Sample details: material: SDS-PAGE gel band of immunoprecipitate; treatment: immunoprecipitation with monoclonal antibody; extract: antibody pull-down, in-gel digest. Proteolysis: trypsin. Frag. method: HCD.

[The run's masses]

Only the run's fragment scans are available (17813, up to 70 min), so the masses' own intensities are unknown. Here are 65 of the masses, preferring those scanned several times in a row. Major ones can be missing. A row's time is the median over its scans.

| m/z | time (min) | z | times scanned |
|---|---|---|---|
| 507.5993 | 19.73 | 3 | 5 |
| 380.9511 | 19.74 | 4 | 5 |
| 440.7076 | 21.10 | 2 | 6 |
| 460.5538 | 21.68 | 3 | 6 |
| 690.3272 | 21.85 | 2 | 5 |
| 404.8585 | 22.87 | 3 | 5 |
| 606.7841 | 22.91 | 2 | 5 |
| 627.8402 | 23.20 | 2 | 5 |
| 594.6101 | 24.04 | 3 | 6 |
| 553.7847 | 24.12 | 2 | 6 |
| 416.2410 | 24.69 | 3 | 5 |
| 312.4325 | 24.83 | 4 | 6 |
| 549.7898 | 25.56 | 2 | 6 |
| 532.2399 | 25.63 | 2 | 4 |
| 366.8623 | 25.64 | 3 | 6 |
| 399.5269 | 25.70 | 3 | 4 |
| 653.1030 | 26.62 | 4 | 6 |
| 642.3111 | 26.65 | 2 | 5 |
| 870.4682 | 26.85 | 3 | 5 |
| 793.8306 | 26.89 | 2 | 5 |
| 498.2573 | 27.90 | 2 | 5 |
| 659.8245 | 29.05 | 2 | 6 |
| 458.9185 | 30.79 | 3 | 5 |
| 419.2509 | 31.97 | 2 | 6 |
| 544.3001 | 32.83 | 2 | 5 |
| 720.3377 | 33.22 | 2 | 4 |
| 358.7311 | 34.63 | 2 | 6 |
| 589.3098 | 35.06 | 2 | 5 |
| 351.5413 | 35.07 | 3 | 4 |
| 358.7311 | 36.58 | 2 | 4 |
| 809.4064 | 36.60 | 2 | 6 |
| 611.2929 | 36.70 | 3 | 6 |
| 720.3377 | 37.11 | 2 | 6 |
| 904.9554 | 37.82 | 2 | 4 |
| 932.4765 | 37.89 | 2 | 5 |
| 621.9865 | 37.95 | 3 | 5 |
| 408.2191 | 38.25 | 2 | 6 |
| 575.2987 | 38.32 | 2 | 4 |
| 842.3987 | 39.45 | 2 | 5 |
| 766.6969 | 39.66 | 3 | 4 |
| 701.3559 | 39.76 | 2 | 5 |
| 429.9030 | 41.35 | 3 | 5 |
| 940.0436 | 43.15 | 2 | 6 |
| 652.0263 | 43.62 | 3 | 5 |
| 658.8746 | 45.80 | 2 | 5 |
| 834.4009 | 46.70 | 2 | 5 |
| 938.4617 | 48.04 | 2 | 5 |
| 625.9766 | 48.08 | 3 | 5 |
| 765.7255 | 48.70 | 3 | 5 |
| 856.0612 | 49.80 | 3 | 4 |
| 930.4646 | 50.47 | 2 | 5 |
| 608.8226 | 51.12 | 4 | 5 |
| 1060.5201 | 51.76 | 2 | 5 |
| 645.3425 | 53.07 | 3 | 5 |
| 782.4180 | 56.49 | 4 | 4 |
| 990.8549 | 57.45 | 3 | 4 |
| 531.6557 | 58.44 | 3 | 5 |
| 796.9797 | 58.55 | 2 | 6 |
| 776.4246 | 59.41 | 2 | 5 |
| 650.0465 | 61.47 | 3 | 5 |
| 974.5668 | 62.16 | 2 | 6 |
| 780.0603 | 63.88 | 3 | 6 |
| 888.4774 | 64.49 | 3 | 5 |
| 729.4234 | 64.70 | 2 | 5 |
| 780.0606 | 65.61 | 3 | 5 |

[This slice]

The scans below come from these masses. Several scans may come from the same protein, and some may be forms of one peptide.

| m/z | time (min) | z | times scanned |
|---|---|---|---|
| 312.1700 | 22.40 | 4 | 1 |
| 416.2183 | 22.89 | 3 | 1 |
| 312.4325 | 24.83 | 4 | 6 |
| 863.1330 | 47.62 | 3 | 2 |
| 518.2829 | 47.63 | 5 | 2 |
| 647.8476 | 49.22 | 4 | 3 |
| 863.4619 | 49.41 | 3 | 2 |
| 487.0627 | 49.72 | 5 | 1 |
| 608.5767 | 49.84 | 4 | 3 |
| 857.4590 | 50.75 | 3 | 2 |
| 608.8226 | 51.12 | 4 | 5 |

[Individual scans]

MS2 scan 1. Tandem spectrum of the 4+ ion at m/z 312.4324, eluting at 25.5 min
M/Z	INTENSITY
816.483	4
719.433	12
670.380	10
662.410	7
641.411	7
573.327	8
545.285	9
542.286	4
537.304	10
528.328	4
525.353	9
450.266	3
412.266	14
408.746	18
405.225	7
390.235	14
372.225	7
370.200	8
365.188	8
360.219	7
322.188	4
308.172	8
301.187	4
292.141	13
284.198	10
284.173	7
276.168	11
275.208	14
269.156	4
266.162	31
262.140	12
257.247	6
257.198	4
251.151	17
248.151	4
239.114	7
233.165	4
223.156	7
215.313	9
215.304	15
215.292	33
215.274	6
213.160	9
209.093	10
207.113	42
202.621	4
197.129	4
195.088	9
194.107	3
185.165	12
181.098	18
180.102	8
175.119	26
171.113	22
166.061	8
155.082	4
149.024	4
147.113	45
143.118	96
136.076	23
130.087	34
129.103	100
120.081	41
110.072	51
Rank 1: IGIM(+15.99)PGHIHKK
Assignment confidence: 99%
Source protein: Succinate--CoA ligase [ADP/GDP-forming] subunit alpha, mitochondrial (SUCLG1, P53597, Homo sapiens)
Explained peaks: y1 (147.113) | y2 (275.208) | y3 (412.266) | y4 (525.353) | y5 (662.410) | y6 (719.433) | y6++ (360.219) | y7 (816.483) | y7++ (408.746) | b2 (171.113) | b3 (284.198) | y1-H2O (129.103) | y1-NH3 (130.087) | y2-H2O (257.198) | a2 (143.118) | int PGH (292.141) | int GHI (308.172) | int PGHI (405.225) | int PGHIH (542.286) | int PGHIHK (670.380) | immonium H (110.072)

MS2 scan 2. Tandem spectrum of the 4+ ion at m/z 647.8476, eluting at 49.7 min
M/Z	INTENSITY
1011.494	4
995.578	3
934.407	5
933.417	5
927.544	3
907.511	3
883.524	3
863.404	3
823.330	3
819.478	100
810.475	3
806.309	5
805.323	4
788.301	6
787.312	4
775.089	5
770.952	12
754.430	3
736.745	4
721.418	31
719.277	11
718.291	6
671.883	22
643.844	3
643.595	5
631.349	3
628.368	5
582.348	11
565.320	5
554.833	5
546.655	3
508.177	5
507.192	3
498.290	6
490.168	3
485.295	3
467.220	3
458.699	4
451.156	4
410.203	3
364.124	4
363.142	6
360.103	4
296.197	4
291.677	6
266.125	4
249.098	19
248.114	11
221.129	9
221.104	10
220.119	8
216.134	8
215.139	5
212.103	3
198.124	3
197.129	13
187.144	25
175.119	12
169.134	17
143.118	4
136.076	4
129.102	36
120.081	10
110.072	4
Rank 1: QHN(+0.98)SGPNSKPVVSFIAGLTAPPGRR
Assignment confidence: 95%
Source protein: Succinate--CoA ligase [ADP/GDP-forming] subunit alpha, mitochondrial (SUCLG1, P53597, Homo sapiens)
Explained peaks: y1 (175.119) | y4 (485.295) | y5 (582.348) | y5++ (291.677) | y7 (754.430) | y10 (995.578) | y10++ (498.290) | y11++ (554.833) | y12++ (628.368) | y13++ (671.883) | y14++ (721.418) | y15++ (770.952) | y16++ (819.478) | y16+++ (546.655) | y17++ (883.524) | y22+++ (736.745) | y23+++ (775.089) | b2 (266.125) | b8 (823.330) | y5-NH3 (565.320) | y9-NH3 (907.511) | y16-H2O++ (810.475) | b2-H2O (248.114) | b2-NH3 (249.098) | b3-H2O (363.142) | b3-NH3 (364.124) | b4-NH3 (451.156) | b5-H2O (507.192) | b5-NH3 (508.177) | b7-H2O (718.291) | b7-NH3 (719.277) | b8-H2O (805.323) | b8-NH3 (806.309) | b9-H2O (933.417) | b9-NH3 (934.407) | p-NH3++++ (643.595) | int PV-CO (169.134) | int LT-CO (187.144) | int PV (197.129) | int SK-H2O (198.124) | int PN (212.103) | int LT (215.139) | int SK (216.134) | int PVV (296.197) | immonium H (110.072) | immonium F (120.081) | p-NH3++++ 13C (643.844)

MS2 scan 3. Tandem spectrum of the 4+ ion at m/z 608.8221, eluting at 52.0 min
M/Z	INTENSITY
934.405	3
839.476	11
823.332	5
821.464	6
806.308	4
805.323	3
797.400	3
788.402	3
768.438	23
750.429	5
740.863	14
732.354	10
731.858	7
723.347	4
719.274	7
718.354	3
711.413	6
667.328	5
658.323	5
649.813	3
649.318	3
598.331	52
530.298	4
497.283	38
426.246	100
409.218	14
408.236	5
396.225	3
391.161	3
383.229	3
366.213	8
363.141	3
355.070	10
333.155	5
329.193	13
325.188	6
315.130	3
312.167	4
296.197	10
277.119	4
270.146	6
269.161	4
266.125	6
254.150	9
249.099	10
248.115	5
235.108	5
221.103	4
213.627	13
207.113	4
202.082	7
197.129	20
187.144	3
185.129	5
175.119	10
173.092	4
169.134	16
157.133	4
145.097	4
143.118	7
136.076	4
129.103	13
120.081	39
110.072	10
Against scan 2, this peptide measures about 156.10 Da lighter. The peaks in common include scan 2's b2, b8 and y1. Shifted by that mass, divided by the ion's charge: that scan's y4 to 329.193 (y3 here), y5 to 426.246 (y4 here), y5++ to 213.627 (y4++ here), y7 to 598.331 (y6 here), y10 to 839.476 (y9 here).
Rank 1: QHNSGPN(+0.98)SKPVVSFIAGLTAPPGR
Assignment confidence: 55%
Next best: QHN(+0.98)SGPNSKPVVSFIAGLTAPPGR (confidence 40%)
Source protein: Succinate--CoA ligase [ADP/GDP-forming] subunit alpha, mitochondrial (SUCLG1, P53597, Homo sapiens)
Explained peaks, taking the likeliest candidate: y1 (175.119) | y3 (329.193) | y4 (426.246) | y4++ (213.627) | y5 (497.283) | y6 (598.331) | y7 (711.413) | y8 (768.438) | y9 (839.476) | b2 (266.125) | b8 (823.332) | b13++ (667.328) | b14++ (740.863) | b15++ (797.400) | y3-NH3 (312.167) | y4-H2O (408.236) | y4-NH3 (409.218) | y8-H2O (750.429) | y9-H2O (821.464) | b2-H2O (248.115) | b2-NH3 (249.099) | b3-NH3 (363.141) | b7-NH3 (719.274) | b8-H2O (805.323) | b8-NH3 (806.308) | b9-NH3 (934.405) | b13-H2O++ (658.323) | b14-H2O++ (731.858) | b14-NH3++ (732.354) | b15-H2O++ (788.402) | int TA-CO (145.097) | int IA-CO (157.133) | int PV-CO (169.134) | int TA (173.092) | int IA (185.129) | int PV (197.129) | int NS (202.082) | int SF-CO (207.113) | int SF (235.108) | int TAP (270.146) | int PVV (296.197) | int PVVS (383.229) | int PVVSF (530.298) | immonium H (110.072) | immonium F (120.081)

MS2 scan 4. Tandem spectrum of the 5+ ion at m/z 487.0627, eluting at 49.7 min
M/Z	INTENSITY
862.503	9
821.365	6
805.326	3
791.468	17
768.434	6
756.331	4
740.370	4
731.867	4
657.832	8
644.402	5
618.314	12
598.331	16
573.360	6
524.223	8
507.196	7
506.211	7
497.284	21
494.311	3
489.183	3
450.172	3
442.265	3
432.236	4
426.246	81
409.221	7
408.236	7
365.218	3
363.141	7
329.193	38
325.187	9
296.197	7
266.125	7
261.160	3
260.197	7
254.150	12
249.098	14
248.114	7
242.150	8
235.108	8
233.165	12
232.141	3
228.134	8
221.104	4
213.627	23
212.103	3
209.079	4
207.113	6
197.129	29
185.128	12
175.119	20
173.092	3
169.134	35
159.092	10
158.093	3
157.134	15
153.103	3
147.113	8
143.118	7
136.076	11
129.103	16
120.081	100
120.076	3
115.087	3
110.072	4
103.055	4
Rank 1: QHNSGPNSKPVVSFIAGLTAPPGR
Assignment confidence: 90%
Source protein: Succinate--CoA ligase [ADP/GDP-forming] subunit alpha, mitochondrial (SUCLG1, P53597, Homo sapiens)
Explained peaks: y1 (175.119) | y2 (232.141) | y3 (329.193) | y4 (426.246) | y4++ (213.627) | y5 (497.284) | y6 (598.331) | y8 (768.434) | b2 (266.125) | b5 (524.223) | b14++ (740.370) | y1-NH3 (158.093) | y4-H2O (408.236) | y4-NH3 (409.221) | b2-H2O (248.114) | b2-NH3 (249.098) | b3-NH3 (363.141) | b4-NH3 (450.172) | b5-H2O (506.211) | b5-NH3 (507.196) | b8-NH3 (805.326) | b13-H2O++ (657.832) | int IA-CO (157.134) | int PV-CO (169.134) | int TA (173.092) | int IA (185.128) | int PV (197.129) | int SF-CO (207.113) | int PN (212.103) | int FI-CO (233.165) | int SF (235.108) | int IAG (242.150) | int FI (261.160) | int PVV (296.197) | immonium H (110.072) | immonium F (120.081)

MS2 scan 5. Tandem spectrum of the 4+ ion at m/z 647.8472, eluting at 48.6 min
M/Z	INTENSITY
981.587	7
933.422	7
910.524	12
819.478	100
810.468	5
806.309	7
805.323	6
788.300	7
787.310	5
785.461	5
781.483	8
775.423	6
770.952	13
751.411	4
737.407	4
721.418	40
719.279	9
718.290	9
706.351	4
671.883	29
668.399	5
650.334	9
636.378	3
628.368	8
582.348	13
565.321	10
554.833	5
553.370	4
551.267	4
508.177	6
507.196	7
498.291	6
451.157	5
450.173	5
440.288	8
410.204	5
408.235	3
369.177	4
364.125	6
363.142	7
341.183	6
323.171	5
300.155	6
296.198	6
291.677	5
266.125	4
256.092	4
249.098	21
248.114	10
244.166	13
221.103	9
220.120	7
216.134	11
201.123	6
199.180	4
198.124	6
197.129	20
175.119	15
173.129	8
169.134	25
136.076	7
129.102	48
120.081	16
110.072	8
The same precursor as scan 2. Shared peaks include scan 2's y5++, y10++, y11++, y12++, y13++, y14++, y15++ and y16++.
Rank 1: QHN(+0.98)SGPNSKPVVSFIAGLTAPPGRR
Assignment confidence: 85%
Source protein: Succinate--CoA ligase [ADP/GDP-forming] subunit alpha, mitochondrial (SUCLG1, P53597, Homo sapiens)
Explained peaks: y1 (175.119) | y5 (582.348) | y5++ (291.677) | y10++ (498.291) | y11++ (554.833) | y12++ (628.368) | y13++ (671.883) | y14++ (721.418) | y15++ (770.952) | y16++ (819.478) | b2 (266.125) | y5-NH3 (565.321) | y7-NH3 (737.407) | y16-H2O++ (810.468) | b2-H2O (248.114) | b2-NH3 (249.098) | b3-H2O (363.142) | b3-NH3 (364.125) | b4-H2O (450.173) | b4-NH3 (451.157) | b5-H2O (507.196) | b5-NH3 (508.177) | b7-H2O (718.290) | b7-NH3 (719.279) | b8-H2O (805.323) | b8-NH3 (806.309) | b9-H2O (933.422) | int PV-CO (169.134) | int PV (197.129) | int SK-H2O (198.124) | int SK (216.134) | int PVV (296.198) | int APPG (323.171) | int PPGR (408.235) | immonium H (110.072) | immonium F (120.081)

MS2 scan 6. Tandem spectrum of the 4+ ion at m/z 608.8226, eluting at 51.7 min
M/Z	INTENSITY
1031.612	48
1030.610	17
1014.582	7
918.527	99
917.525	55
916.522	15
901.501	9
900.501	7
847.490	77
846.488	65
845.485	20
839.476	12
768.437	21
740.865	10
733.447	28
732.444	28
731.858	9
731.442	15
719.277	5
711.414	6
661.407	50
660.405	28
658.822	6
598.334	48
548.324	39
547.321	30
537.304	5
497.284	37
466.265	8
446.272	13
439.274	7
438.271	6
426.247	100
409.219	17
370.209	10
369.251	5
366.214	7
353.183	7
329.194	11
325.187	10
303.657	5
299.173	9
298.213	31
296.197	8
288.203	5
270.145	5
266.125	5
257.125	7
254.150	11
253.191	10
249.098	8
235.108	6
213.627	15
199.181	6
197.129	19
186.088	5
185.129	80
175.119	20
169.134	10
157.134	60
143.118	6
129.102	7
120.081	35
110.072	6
Rank 1: QHNSGPN(+0.98)SKPVVSFIAGLTAPPGR
Assignment confidence: 40%
Next best: QHN(+0.98)SGPNSKPVVSFIAGLTAPPGR (confidence 40%)
Source protein: Succinate--CoA ligase [ADP/GDP-forming] subunit alpha, mitochondrial (SUCLG1, P53597, Homo sapiens), if the peptide is right
Explained peaks, taking the likeliest candidate: y1 (175.119) | y3 (329.194) | y4 (426.247) | y4++ (213.627) | y5 (497.284) | y6 (598.334) | y7 (711.414) | y8 (768.437) | y9 (839.476) | b2 (266.125) | b14++ (740.865) | y4-NH3 (409.219) | b2-NH3 (249.098) | b7-NH3 (719.277) | b13-NH3++ (658.822) | b14-H2O++ (731.858) | int TAP (270.145) | int PVV (296.197) | immonium H (110.072) | immonium F (120.081)

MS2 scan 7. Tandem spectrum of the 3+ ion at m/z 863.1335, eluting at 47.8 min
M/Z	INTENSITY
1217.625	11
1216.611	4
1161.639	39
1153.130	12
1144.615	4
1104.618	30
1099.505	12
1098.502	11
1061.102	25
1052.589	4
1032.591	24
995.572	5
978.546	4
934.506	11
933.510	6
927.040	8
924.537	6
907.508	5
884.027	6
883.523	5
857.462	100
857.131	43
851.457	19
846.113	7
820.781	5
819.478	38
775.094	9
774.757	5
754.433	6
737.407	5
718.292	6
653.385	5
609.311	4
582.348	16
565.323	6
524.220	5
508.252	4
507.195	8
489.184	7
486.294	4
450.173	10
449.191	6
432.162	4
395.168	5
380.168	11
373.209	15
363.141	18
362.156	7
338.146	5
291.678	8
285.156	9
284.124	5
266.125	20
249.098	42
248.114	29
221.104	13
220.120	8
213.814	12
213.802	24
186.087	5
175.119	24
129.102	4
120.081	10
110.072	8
Relative to scan 5, the neutral mass is about 0.98 Da lighter. Shared peaks include scan 5's b2, y1, y5, y5++ and y16++.
Rank 1: QHNSGPNSKPVVSFIAGLTAPPGRR
Assignment confidence: 99%
Source protein: Succinate--CoA ligase [ADP/GDP-forming] subunit alpha, mitochondrial (SUCLG1, P53597, Homo sapiens)
Explained peaks: y1 (175.119) | y5 (582.348) | y5++ (291.678) | y6 (653.385) | y7 (754.433) | y9 (924.537) | y10 (995.572) | y16++ (819.478) | y17++ (883.523) | y18++ (927.040) | y20++ (1032.591) | y21++ (1061.102) | y22++ (1104.618) | y23++ (1161.639) | y23+++ (774.757) | b2 (266.125) | b3 (380.168) | b5 (524.220) | y5-NH3 (565.323) | y7-NH3 (737.407) | y9-NH3 (907.508) | y10-NH3 (978.546) | y21-NH3++ (1052.589) | y23-NH3++ (1153.130) | b2-H2O (248.114) | b2-NH3 (249.098) | b3-H2O (362.156) | b3-NH3 (363.141) | b4-H2O (449.191) | b4-NH3 (450.173) | b5-NH3 (507.195) | b7-NH3 (718.292) | p-H2O+++ (857.131) | p-NH3+++ (857.462) | immonium H (110.072) | immonium F (120.081) | y23+++ 13C (775.094) | y17++ 13C (884.027)

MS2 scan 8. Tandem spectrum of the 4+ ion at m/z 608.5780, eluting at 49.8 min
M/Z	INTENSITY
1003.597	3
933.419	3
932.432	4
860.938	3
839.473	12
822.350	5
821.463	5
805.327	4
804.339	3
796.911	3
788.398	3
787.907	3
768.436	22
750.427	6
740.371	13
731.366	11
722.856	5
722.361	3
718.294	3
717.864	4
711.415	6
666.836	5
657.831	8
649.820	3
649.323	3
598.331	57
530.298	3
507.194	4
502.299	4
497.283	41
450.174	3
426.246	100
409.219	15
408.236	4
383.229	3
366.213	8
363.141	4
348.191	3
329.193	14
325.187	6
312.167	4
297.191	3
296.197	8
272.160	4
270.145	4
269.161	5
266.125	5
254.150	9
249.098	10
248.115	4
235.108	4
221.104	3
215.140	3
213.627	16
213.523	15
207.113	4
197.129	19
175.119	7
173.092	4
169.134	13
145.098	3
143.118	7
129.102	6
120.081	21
The same neutral mass as scan 4, in a different charge state and at about the same time. The peaks in common include that scan's b14++, y1, y3, y4, y4++, y5, y6 and y8.
Rank 1: QHNSGPNSKPVVSFIAGLTAPPGR
Assignment confidence: 99%
Source protein: Succinate--CoA ligase [ADP/GDP-forming] subunit alpha, mitochondrial (SUCLG1, P53597, Homo sapiens)
Explained peaks: y1 (175.119) | y3 (329.193) | y4 (426.246) | y4++ (213.627) | y5 (497.283) | y6 (598.331) | y7 (711.415) | y8 (768.436) | y9 (839.473) | b2 (266.125) | b8 (822.350) | b13++ (666.836) | b14++ (740.371) | b15++ (796.911) | b17++ (860.938) | y3-NH3 (312.167) | y4-H2O (408.236) | y4-NH3 (409.219) | y8-H2O (750.427) | y9-H2O (821.463) | b2-H2O (248.115) | b2-NH3 (249.098) | b3-NH3 (363.141) | b4-NH3 (450.174) | b5-NH3 (507.194) | b7-NH3 (718.294) | b8-H2O (804.339) | b8-NH3 (805.327) | b9-H2O (932.432) | b9-NH3 (933.419) | b13-H2O++ (657.831) | b14-H2O++ (731.366) | b15-H2O++ (787.907) | b15-NH3++ (788.398) | int TA-CO (145.098) | int PV-CO (169.134) | int TA (173.092) | int PV (197.129) | int SF-CO (207.113) | int LT (215.140) | int SF (235.108) | int GLT-H2O (254.150) | int TAP (270.145) | int GLT (272.160) | int PVV (296.197) | int SFI (348.191) | int PVVS (383.229) | int PVVSF (530.298) | immonium F (120.081)

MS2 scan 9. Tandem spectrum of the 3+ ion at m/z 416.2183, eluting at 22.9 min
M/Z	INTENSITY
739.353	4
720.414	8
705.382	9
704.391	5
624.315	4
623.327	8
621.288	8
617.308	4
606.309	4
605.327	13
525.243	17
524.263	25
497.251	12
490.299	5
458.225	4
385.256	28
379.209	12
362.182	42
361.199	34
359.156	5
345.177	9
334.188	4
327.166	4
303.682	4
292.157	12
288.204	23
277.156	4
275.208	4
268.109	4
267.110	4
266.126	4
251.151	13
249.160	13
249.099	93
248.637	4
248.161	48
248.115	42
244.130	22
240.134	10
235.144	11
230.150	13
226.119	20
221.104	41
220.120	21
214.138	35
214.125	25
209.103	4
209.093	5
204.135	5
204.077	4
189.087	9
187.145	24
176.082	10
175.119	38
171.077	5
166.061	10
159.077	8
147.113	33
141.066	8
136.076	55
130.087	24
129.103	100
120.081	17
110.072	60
Rank 1: QHLYVDKN(+0.98)TK
Assignment confidence: 60%
Source protein: Succinate--CoA ligase [ADP/GDP-forming] subunit alpha, mitochondrial (SUCLG1, P53597, Homo sapiens), if the peptide is right
Explained peaks: y1 (147.113) | y2 (248.161) | y5 (606.309) | y6 (705.382) | b2 (266.126) | b3 (379.209) | y1-H2O (129.103) | y1-NH3 (130.087) | y2-H2O (230.150) | y3-H2O (345.177) | b2-H2O (248.115) | b2-NH3 (249.099) | b3-H2O (361.199) | b3-NH3 (362.182) | b4-H2O (524.263) | b4-NH3 (525.243) | b5-H2O (623.327) | b5-NH3 (624.315) | int DK (244.130) | int LY-CO (249.160) | int HL (251.151) | int LY (277.156) | int DKN(+0.98) (359.156) | int VDKN(+0.98) (458.225) | immonium H (110.072) | immonium Y (136.076)

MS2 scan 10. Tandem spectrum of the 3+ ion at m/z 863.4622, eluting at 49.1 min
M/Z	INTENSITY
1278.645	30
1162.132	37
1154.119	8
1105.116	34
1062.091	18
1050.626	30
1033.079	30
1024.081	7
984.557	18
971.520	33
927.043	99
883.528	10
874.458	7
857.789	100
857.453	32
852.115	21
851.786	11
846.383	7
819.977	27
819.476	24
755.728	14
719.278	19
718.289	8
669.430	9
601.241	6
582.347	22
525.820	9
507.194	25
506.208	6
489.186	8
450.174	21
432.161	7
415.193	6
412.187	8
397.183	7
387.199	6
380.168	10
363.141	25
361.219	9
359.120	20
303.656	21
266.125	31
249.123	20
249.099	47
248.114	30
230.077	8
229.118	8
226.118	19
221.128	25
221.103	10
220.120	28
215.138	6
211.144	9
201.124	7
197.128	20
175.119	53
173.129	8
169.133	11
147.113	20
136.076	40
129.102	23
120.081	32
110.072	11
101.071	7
The same neutral mass as scan 2, in a different charge state. A modification may sit on another residue here, which would move the fragments between the two sites. The peaks in common include scan 2's b2, y1, y5, y16++ and y17++.
Rank 1: QHNSGPN(+0.98)SKPVVSFIAGLTAPPGRR
Assignment confidence: 90%
Source protein: Succinate--CoA ligase [ADP/GDP-forming] subunit alpha, mitochondrial (SUCLG1, P53597, Homo sapiens)
Explained peaks: y1 (175.119) | y5 (582.347) | y16++ (819.476) | y17++ (883.528) | y18++ (927.043) | y19++ (984.557) | y20++ (1033.079) | y22++ (1105.116) | y23++ (1162.132) | b2 (266.125) | b3 (380.168) | y20-H2O++ (1024.081) | b2-H2O (248.114) | b2-NH3 (249.099) | b3-NH3 (363.141) | b4-NH3 (450.174) | b5-H2O (506.208) | b5-NH3 (507.194) | b7-H2O (718.289) | b7-NH3 (719.278) | a1 (101.071) | p-H2O+++ (857.453) | p-NH3+++ (857.789) | int PV-CO (169.133) | int PV (197.128) | int LT (215.138) | immonium H (110.072) | immonium F (120.081) | y16++ 13C (819.977)

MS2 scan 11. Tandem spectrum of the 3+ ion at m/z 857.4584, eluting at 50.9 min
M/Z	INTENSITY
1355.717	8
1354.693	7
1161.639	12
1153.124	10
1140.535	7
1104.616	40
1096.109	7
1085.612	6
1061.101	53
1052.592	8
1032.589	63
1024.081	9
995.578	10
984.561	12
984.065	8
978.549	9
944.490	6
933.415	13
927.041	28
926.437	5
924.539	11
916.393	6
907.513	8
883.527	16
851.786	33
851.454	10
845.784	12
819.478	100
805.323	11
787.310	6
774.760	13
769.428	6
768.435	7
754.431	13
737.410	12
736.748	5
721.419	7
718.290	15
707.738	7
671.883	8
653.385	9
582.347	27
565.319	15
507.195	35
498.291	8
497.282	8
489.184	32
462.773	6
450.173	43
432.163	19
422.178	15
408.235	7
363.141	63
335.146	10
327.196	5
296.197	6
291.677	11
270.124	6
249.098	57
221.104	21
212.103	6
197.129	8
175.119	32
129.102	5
Relative to scan 7, this peptide measures about 17.03 Da lighter. Shared peaks include scan 7's y16++, y17++, y18++, y20++, y21++, y22++, y23++ and y23+++. Shifted by that mass: scan 7's b2 to 249.098, b3 to 363.141, b5 to 507.195.
Rank 1: (-17.03)-QHNSGPNSKPVVSFIAGLTAPPGRR
Assignment confidence: 99%
Source protein: Succinate--CoA ligase [ADP/GDP-forming] subunit alpha, mitochondrial (SUCLG1, P53597, Homo sapiens)
Explained peaks: y1 (175.119) | y5 (582.347) | y5++ (291.677) | y6 (653.385) | y6++ (327.196) | y7 (754.431) | y9 (924.539) | y9++ (462.773) | y10 (995.578) | y10++ (498.291) | y13++ (671.883) | y14++ (721.419) | y16++ (819.478) | y17++ (883.527) | y18++ (927.041) | y19++ (984.065) | y20++ (1032.589) | y21++ (1061.101) | y22++ (1104.616) | y22+++ (736.748) | y23++ (1161.639) | y23+++ (774.760) | b2 (249.098) | b3 (363.141) | b4 (450.173) | b5 (507.195) | b7 (718.290) | b8 (805.323) | b9 (933.415) | y5-NH3 (565.319) | y7-NH3 (737.410) | y9-NH3 (907.513) | y10-NH3 (978.549) | y20-NH3++ (1024.081) | y21-NH3++ (1052.592) | y22-NH3++ (1096.109) | y23-NH3++ (1153.124) | b4-H2O (432.163) | b5-H2O (489.184) | b8-H2O (787.310) | b9-NH3 (916.393) | a2 (221.104) | a3 (335.146) | a4 (422.178) | p-H2O+++ (851.454) | p-NH3+++ (851.786) | int PV (197.129) | int PN (212.103) | int PVV (296.197) | int PPGR (408.235) | y19++ 13C (984.561)

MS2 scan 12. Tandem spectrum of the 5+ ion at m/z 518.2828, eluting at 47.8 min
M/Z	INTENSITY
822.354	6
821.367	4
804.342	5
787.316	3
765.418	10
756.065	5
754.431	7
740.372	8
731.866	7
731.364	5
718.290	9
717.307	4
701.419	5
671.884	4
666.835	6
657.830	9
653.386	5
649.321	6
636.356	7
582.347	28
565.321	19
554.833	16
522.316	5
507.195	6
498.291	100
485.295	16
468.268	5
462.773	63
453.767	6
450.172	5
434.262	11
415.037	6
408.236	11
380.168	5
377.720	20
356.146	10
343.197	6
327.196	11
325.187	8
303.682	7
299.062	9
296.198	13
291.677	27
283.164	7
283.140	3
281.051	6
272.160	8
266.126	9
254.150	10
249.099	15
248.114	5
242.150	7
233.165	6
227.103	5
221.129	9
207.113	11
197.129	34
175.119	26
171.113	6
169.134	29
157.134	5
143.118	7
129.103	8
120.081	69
The same neutral mass as scan 7, in a different charge state and at about the same time. Shared peaks include that scan's b2, b3, y1, y5, y5++, y6 and y7.
Rank 1: QHNSGPNSKPVVSFIAGLTAPPGRR
Assignment confidence: 99%
Source protein: Succinate--CoA ligase [ADP/GDP-forming] subunit alpha, mitochondrial (SUCLG1, P53597, Homo sapiens)
Explained peaks: y1 (175.119) | y4 (485.295) | y5 (582.347) | y5++ (291.677) | y6 (653.386) | y6++ (327.196) | y7 (754.431) | y7++ (377.720) | y8++ (434.262) | y9++ (462.773) | y10++ (498.291) | y11++ (554.833) | y13++ (671.884) | b2 (266.126) | b3 (380.168) | b8 (822.354) | b13++ (666.835) | b14++ (740.372) | y4-NH3 (468.268) | y5-NH3 (565.321) | y5-NH3++ (283.164) | y6-NH3 (636.356) | y9-H2O++ (453.767) | b2-H2O (248.114) | b2-NH3 (249.099) | b4-NH3 (450.172) | b5-NH3 (507.195) | b7-H2O (717.307) | b7-NH3 (718.290) | b8-H2O (804.342) | b13-H2O++ (657.830) | b14-H2O++ (731.364) | int GL-CO (143.118) | int PV-CO (169.134) | int GL (171.113) | int PV (197.129) | int IAG (242.150) | int GLT-H2O (254.150) | int GLT (272.160) | int PVV (296.198) | int AGLT (343.197) | int PPGR (408.236) | immonium F (120.081) | b14-H2O++ 13C (731.866)

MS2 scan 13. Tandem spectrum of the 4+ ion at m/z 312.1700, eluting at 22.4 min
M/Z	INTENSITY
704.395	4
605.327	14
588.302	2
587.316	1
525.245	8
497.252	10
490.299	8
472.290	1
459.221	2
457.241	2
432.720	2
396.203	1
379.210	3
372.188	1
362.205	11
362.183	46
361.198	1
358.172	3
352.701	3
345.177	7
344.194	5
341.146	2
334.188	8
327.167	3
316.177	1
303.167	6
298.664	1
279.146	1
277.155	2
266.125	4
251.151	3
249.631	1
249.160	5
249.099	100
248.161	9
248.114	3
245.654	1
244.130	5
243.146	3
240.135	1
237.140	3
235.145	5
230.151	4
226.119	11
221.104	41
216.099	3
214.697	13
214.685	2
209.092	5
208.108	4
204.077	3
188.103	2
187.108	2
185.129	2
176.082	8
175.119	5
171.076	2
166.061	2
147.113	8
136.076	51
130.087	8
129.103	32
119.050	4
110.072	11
Rank 1: QHLYVDKNTK
Assignment confidence: 99%
Source protein: Succinate--CoA ligase [ADP/GDP-forming] subunit alpha, mitochondrial (SUCLG1, P53597, Homo sapiens)
Explained peaks: y1 (147.113) | y2 (248.161) | y3 (362.205) | y4 (490.299) | y4++ (245.654) | y5 (605.327) | y5++ (303.167) | y6 (704.395) | y6++ (352.701) | b2 (266.125) | b3 (379.210) | y1-H2O (129.103) | y1-NH3 (130.087) | y2-H2O (230.151) | y3-H2O (344.194) | y3-NH3 (345.177) | y4-H2O (472.290) | y4-NH3++ (237.140) | y5-H2O (587.316) | y5-NH3 (588.302) | b2-H2O (248.114) | b2-NH3 (249.099) | b3-H2O (361.198) | b3-NH3 (362.183) | b4-NH3 (525.245) | int NT-CO (188.103) | int NT (216.099) | int KN (243.146) | int DK (244.130) | int LY-CO (249.160) | int HL (251.151) | int LY (277.155) | int DKN (358.172) | int VDKN (457.241) | int DKNT (459.221) | immonium H (110.072) | immonium Y (136.076)

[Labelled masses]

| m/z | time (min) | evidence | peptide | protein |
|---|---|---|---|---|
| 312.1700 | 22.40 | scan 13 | QHLYVDKNTK | SUCLG1 |
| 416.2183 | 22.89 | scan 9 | QHLYVDKN(+0.98)TK (uncertain) | SUCLG1, if the peptide is right |
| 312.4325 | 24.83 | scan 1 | IGIM(+15.99)PGHIHKK | SUCLG1 |
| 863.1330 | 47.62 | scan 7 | QHNSGPNSKPVVSFIAGLTAPPGRR | SUCLG1 |
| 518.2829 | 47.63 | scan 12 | QHNSGPNSKPVVSFIAGLTAPPGRR | SUCLG1 |
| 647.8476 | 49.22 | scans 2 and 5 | QHN(+0.98)SGPNSKPVVSFIAGLTAPPGRR | SUCLG1 |
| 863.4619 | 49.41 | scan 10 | QHNSGPN(+0.98)SKPVVSFIAGLTAPPGRR | SUCLG1 |
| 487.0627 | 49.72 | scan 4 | QHNSGPNSKPVVSFIAGLTAPPGR | SUCLG1 |
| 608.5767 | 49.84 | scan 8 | QHNSGPNSKPVVSFIAGLTAPPGR | SUCLG1 |
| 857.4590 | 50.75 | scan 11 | (-17.03)-QHNSGPNSKPVVSFIAGLTAPPGRR | SUCLG1 |
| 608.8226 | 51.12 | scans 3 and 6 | QHNSGPN(+0.98)SKPVVSFIAGLTAPPGR (site uncertain) | SUCLG1 |

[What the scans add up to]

- Scans 1, 2, 3, 4, 5, 7, 8, 10, 11, 12 and 13: 4 peptides of Succinate--CoA ligase [ADP/GDP-forming] subunit alpha, mitochondrial (SUCLG1, P53597, Homo sapiens). These scans cover residues 48-57, 183-193 and 272-296 of its 346 residues. Scans 6 and 9 may belong here too.